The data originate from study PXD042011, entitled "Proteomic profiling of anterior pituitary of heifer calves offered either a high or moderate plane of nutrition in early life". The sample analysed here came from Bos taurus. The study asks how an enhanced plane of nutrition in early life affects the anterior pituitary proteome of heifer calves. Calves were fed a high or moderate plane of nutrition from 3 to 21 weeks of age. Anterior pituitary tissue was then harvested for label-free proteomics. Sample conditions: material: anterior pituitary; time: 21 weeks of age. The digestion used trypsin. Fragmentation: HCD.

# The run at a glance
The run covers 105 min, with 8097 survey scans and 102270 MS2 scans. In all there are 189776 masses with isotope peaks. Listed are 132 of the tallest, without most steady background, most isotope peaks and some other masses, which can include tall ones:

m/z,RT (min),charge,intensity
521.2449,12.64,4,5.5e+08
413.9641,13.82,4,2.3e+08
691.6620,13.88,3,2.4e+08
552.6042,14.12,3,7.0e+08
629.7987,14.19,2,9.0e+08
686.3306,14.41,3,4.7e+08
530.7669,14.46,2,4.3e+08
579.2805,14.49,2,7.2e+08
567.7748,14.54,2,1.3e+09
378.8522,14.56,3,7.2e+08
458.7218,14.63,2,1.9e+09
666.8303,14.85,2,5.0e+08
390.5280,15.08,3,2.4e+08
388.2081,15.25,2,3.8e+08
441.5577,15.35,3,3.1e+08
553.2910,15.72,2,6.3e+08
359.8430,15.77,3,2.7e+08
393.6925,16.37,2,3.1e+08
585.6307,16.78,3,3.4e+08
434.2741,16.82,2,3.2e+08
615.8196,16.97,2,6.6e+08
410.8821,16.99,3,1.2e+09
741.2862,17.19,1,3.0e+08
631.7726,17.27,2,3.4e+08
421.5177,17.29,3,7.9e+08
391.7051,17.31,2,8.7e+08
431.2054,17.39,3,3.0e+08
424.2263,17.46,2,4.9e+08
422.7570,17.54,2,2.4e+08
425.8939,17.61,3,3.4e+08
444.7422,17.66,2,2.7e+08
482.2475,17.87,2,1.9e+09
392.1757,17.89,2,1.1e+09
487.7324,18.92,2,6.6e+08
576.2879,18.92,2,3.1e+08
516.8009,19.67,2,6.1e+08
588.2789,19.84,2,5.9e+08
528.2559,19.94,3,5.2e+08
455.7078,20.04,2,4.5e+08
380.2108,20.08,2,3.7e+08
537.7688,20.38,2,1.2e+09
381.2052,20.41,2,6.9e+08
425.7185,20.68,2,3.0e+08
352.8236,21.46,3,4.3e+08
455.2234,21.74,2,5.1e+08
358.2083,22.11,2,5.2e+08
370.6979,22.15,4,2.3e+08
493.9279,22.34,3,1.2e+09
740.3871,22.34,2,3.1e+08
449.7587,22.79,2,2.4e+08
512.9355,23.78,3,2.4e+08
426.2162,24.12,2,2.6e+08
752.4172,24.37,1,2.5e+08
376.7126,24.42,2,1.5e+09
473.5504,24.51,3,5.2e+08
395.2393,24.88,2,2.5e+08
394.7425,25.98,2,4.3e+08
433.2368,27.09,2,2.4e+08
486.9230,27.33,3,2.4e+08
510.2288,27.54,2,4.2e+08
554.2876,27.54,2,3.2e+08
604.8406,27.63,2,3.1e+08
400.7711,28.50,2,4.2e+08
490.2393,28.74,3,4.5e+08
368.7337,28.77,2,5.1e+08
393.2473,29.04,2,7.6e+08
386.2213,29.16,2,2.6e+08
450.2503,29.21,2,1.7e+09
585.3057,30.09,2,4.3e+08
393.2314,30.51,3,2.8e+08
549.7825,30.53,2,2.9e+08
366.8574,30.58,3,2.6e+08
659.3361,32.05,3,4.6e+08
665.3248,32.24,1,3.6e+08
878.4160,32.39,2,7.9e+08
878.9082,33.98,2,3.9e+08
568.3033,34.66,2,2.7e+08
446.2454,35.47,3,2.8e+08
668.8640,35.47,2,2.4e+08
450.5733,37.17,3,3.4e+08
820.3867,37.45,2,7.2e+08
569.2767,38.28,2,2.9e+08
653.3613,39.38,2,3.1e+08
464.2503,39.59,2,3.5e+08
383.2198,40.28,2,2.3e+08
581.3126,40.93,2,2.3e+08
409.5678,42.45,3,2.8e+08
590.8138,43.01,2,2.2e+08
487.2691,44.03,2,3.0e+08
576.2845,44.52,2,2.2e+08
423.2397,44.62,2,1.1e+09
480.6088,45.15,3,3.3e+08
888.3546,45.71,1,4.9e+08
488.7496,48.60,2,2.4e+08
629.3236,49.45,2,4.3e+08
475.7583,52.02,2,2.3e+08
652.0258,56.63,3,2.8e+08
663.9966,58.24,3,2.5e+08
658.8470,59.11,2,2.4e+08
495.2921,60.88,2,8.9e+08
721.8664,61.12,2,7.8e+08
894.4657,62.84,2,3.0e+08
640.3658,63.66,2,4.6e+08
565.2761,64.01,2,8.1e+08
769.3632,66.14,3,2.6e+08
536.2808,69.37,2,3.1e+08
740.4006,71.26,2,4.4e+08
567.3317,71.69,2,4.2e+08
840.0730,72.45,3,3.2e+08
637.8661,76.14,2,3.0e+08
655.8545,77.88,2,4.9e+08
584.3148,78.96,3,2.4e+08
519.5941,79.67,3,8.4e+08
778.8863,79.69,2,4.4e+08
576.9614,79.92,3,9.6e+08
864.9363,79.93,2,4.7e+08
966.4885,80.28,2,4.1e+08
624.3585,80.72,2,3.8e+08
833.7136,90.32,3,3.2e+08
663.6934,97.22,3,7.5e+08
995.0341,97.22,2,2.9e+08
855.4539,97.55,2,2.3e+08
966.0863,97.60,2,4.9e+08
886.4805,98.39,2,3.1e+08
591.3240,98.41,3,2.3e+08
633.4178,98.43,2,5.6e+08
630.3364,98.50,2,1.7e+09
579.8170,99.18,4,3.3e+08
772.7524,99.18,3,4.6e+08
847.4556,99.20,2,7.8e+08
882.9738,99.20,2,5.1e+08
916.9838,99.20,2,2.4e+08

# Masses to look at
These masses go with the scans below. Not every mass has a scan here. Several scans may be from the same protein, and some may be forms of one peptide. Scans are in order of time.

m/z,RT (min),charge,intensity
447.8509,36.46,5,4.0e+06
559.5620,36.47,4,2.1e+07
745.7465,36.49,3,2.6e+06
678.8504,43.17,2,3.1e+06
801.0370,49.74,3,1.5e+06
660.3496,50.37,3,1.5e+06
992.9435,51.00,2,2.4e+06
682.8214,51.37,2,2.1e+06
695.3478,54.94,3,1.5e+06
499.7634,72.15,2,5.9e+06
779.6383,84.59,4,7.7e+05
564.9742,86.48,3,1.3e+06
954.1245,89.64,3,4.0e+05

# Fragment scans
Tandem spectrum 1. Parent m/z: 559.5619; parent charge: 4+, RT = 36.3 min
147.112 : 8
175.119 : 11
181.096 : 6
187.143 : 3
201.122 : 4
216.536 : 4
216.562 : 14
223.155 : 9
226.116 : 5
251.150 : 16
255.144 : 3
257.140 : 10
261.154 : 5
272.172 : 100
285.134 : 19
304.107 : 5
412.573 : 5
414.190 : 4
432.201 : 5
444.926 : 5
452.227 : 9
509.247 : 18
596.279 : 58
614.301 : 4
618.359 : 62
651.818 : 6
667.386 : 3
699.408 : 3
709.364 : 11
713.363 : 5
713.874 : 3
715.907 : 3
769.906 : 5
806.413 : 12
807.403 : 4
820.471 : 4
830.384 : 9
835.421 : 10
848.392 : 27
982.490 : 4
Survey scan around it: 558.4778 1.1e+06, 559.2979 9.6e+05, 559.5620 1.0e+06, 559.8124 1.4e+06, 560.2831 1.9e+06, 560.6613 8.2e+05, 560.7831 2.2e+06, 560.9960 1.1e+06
Peak identities: y1 175.119; b11(3+) 412.573; b12(3+) 444.926; y4 452.227; y5 509.247; y6 596.279; b11(2+) 618.359; y7 709.364; y8 806.413
Leading candidate: KKEEAPSLRPVPPPISGGGYR
Assignment confidence: 90%
Protein: Fibrinogen beta chain (FGB, P02676)

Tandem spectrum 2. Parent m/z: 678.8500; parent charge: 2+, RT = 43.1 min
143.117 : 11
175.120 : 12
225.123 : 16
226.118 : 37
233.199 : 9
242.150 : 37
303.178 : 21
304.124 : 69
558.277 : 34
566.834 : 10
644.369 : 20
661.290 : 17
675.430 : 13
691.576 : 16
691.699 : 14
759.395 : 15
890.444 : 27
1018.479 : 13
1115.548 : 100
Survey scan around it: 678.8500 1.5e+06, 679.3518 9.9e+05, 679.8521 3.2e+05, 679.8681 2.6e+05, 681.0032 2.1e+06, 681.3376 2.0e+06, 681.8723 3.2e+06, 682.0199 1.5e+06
Peak identities: y1 175.120; b2-NH3 225.123; QP internal 226.118; b2 242.150; y2 303.178; y9(2+) 558.277; y5 644.369; y6 759.395; y7 890.444; y8 1018.479; y9 1115.548
Leading candidate: IQPQMDLVEQR
Assignment confidence: 99%
Protein: protein-ribulosamine 3-kinase (FN3KRP, Q0P592)

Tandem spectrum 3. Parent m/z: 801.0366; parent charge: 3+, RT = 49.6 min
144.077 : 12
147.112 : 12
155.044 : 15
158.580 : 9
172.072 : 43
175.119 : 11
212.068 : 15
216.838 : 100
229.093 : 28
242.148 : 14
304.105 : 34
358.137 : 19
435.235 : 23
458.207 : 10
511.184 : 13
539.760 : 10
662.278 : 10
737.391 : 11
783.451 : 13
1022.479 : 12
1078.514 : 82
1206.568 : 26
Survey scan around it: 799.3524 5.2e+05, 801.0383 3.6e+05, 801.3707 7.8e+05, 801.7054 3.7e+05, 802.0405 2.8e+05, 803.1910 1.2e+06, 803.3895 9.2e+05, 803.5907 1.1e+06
Peak identities: a2 144.077; b2-NH3 155.044; b2 172.072; y1 175.119; b3-NH3 212.068; b3 229.093; IQ internal 242.148; b4 358.137; y3 435.235; SEMY internal 511.184; y9(2+) 539.760; y6 737.391; y17(2+) 1022.479; y9 1078.514; y10 1206.568
Leading candidate: NGGETSEMYLIQPEDSSKPYR
Assignment confidence: 90%
Protein: a variant or close relative of Fibrinogen beta chain (FGB, P02676)

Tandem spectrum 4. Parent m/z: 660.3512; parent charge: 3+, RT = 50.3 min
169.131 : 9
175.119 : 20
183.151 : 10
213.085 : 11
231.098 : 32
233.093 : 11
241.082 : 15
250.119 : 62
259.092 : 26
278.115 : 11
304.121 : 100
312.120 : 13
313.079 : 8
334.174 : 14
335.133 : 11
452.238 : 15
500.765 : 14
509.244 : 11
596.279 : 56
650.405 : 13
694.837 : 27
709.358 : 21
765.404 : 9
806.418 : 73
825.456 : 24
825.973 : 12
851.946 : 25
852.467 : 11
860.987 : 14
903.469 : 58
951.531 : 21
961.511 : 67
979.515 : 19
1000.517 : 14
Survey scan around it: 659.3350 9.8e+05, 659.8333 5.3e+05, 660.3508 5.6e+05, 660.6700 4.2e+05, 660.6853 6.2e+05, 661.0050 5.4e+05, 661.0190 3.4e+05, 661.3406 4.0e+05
Compared with scan 1, this peptide measures about 256.19 Da lighter. Shared peaks include scan 1's y1, y5, y6, y7 and y8.
Peak identities: y1 175.119; a2 231.098; b2-H2O 241.082; b2 259.092; GGY internal 278.115; b3-H2O 312.120; GGGY internal 335.133; y9(2+) 452.238; y10(2+) 500.765; y5 509.244; y6 596.279; y7 709.358; y8 806.418; y16(2+) 825.456; y17-NH3(2+) 852.467; y17(2+) 860.987; y9 903.469; a9 951.531; b9-H2O 961.511; b9 979.515; y10 1000.517
Leading candidate: EEAPSLRPVPPPISGGGYR
Assignment confidence: 99%
Protein: Fibrinogen beta chain (FGB, P02676)

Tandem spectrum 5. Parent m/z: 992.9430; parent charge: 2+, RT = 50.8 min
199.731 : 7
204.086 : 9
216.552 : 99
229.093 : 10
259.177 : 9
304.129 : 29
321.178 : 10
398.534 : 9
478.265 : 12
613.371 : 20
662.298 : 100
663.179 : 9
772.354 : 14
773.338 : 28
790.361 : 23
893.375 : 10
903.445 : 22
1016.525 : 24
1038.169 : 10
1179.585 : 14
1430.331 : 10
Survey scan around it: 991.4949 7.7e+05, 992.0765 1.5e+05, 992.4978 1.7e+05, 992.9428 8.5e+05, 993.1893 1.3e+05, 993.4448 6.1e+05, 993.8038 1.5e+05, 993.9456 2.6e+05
Against scan 3, this peptide measures about 416.22 Da lighter. Shared peaks include scan 3's b3. Moved by the same mass: scan 3's y6 to 321.178 (y3 here), y9 to 662.298 (y6 here), y10 to 790.361 (y7 here).
Peak identities: b3 229.093; y3 321.178; y6 662.298; y7-H2O 772.354; y7-NH3 773.338; y7 790.361; y8 903.445; y9 1016.525; y10 1179.585
Leading candidate: NGGETSEMYLIQPEDSSK
Assignment confidence: 90%
Protein: a variant or close relative of Fibrinogen beta chain (FGB, P02676)

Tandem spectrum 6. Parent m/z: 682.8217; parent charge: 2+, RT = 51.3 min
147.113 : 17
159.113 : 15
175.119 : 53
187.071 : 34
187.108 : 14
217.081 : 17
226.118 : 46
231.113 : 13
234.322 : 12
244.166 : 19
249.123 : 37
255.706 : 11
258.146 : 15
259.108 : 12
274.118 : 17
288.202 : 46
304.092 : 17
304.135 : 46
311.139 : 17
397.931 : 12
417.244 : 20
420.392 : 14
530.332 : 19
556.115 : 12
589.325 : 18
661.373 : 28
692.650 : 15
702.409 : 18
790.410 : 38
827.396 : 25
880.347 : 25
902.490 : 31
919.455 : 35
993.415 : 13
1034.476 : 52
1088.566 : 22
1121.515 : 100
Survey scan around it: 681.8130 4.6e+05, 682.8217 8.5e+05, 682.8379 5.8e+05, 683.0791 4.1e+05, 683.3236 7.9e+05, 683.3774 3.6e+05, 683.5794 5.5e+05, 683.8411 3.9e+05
Peak identities: SV-CO internal 159.113; y1 175.119; SV internal 187.108; b3-H2O 226.118; y2 288.202; y3 417.244; y4 530.332; y5 661.373; y6 790.410; y7 919.455; y8 1034.476; y9 1121.515
Leading candidate: GSVSDEEMLELR
Assignment confidence: 99%
Protein: Lymphocyte cytosolic protein 1 (LCP1, A0A3Q1LSN0)

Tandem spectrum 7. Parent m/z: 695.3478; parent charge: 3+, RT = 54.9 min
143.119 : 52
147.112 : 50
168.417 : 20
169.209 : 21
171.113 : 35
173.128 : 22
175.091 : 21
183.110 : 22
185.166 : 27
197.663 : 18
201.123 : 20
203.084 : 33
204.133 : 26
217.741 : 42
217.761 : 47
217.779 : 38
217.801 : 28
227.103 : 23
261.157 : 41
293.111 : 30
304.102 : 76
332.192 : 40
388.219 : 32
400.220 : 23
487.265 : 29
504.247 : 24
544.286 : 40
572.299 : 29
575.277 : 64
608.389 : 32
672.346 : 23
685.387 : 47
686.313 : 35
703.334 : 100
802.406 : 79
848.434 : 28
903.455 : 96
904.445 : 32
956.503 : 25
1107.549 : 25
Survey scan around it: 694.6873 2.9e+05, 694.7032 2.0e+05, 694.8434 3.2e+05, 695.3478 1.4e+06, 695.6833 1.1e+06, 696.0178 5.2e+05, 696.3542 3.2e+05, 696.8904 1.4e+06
Peak identities: y1 147.112; VT-CO internal 173.128; VT internal 201.123; y2 261.157; YE internal 293.111; y3 332.192; b4 400.220; b6 572.299; y5 575.277; b7 685.387; y6-NH3 686.313; y6 703.334; y7 802.406; y8 903.455; y17(2+) 956.503; y10 1107.549
Leading candidate: GDKVTALYEGFTVQNEANK
Assignment confidence: 99%
Protein: Fibrinogen beta chain (FGB, P02676)

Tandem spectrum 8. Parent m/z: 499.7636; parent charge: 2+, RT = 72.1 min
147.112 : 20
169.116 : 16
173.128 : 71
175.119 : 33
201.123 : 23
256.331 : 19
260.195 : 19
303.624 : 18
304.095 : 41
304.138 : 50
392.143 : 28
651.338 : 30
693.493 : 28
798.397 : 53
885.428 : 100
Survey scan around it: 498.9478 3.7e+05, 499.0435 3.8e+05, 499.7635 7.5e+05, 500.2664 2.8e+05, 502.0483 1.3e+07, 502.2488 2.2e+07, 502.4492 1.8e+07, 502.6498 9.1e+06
Peak identities: y1 147.112; a2 173.128; b2 201.123; y2 260.195; FDE internal 392.143; y5 651.338; y6 798.397; y7 885.428
Leading candidate: ISFDEFIK
Assignment confidence: 99%
Protein: Lymphocyte cytosolic protein 1 (LCP1, A0A3Q1LSN0)

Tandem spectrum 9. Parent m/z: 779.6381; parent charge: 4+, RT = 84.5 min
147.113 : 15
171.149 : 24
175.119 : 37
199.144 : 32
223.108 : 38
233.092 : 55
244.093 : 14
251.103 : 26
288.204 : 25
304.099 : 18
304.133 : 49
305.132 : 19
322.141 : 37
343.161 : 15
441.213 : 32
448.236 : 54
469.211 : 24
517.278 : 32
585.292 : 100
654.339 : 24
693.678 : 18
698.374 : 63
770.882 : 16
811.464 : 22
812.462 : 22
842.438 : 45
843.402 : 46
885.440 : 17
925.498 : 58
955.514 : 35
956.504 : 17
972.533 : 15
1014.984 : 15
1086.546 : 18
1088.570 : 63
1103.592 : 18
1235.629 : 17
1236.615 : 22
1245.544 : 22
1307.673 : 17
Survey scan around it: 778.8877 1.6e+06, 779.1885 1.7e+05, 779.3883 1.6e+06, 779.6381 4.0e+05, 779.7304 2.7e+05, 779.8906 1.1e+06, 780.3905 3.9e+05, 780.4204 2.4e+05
Peak identities: y1 147.113; b10-H2O(2+) 585.292; b7 842.438; y7 885.440; b8 955.514; y18(2+) 1014.984; b9 1086.546
Leading candidate: VREITENLMTTGDLDQDGKISFDEFIK isolated at M+1
Assignment confidence: 60%
Protein: Lymphocyte cytosolic protein 1 (LCP1, A0A3Q1LSN0), if the peptide is right

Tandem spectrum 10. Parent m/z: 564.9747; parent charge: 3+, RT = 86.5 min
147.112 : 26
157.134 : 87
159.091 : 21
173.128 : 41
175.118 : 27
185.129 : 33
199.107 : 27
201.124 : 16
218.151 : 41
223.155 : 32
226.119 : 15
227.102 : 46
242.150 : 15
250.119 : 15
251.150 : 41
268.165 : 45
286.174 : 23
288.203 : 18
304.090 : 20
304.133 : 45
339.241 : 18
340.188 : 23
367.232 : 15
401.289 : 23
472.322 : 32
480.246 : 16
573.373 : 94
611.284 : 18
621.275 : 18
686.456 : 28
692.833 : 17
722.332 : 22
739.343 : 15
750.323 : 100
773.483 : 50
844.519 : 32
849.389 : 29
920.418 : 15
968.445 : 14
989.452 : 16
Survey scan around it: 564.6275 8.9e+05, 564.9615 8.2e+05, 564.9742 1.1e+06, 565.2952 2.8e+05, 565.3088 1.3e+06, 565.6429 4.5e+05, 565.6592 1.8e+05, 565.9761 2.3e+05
Peak identities: y1 175.118; y2 288.203; y3 401.289; y4 472.322; y5 573.373; b5 621.275; y6 686.456; b6 750.323; y7 773.483; y8 844.519; b7 849.389; b8 920.418; b9-H2O 989.452
Leading candidate: RMFEGEVASLTAILR
Assignment confidence: 99%
Protein: protein-ribulosamine 3-kinase (FN3KRP, Q0P592)
Likely interfering peptide: ALTVPELTQQMFDAK/3 at m/z 564.63, with y1 147.112; b2 185.129; y2 218.151; b3 286.174; y4 480.246; y5 611.284; y6 739.343; y8 968.445

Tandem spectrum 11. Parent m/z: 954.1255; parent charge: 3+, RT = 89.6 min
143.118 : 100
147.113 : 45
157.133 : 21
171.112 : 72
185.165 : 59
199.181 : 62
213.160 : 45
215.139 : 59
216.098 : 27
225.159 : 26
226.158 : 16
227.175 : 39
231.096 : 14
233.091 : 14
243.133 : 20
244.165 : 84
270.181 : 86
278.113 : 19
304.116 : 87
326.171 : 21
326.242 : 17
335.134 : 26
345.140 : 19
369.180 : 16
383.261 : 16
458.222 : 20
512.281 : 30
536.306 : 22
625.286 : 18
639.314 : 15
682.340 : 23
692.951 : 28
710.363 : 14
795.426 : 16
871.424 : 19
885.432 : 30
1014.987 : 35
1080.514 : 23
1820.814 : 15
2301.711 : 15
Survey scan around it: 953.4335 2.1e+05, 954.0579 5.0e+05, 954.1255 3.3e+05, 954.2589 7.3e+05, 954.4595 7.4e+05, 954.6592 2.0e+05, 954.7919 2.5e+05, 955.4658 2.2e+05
Peak identities: y1 147.113; a2 215.139; b2 243.133; y5(2+) 326.171; TEN internal 345.140; ITEN internal 458.222; y4 536.306; b6-H2O 682.340; y7 885.432; y18(2+) 1014.987; y19(2+) 1080.514
Leading candidate: EITENLMTTGDLDQDGKISFDEFIK isolated at M+1
Assignment confidence: 90%
Protein: Lymphocyte cytosolic protein 1 (LCP1, A0A3Q1LSN0)

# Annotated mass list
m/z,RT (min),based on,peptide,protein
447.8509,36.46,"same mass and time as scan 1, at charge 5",KKEEAPSLRPVPPPISGGGYR,FGB
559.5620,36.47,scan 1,KKEEAPSLRPVPPPISGGGYR,FGB
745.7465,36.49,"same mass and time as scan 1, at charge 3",KKEEAPSLRPVPPPISGGGYR,FGB
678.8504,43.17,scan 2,IQPQMDLVEQR,FN3KRP
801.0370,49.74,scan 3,NGGETSEMYLIQPEDSSKPYR,a variant or close relative of FGB
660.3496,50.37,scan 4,EEAPSLRPVPPPISGGGYR,FGB
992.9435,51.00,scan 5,NGGETSEMYLIQPEDSSK,a variant or close relative of FGB
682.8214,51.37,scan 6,GSVSDEEMLELR,LCP1
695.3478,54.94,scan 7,GDKVTALYEGFTVQNEANK,FGB
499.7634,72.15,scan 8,ISFDEFIK,LCP1
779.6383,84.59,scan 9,VREITENLMTTGDLDQDGKISFDEFIK isolated at M+1 (uncertain),"LCP1, if the peptide is right"
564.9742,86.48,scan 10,RMFEGEVASLTAILR,FN3KRP
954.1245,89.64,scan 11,EITENLMTTGDLDQDGKISFDEFIK isolated at M+1,LCP1

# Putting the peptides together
- Scans 1, 3, 4, 5 and 7: 5 peptides of Fibrinogen beta chain (FGB, P02676) or of its close relatives.
- Scans 2 and 10: 2 peptides of protein-ribulosamine 3-kinase (FN3KRP, Q0P592). These scans cover residues 50-64 and 173-183 of its 309 residues.
- Scans 6, 8 and 11: 3 peptides of Lymphocyte cytosolic protein 1 (LCP1, A0A3Q1LSN0). These scans cover residues 4-15 and 52-76 of its 636 residues. Scan 9 may belong here too.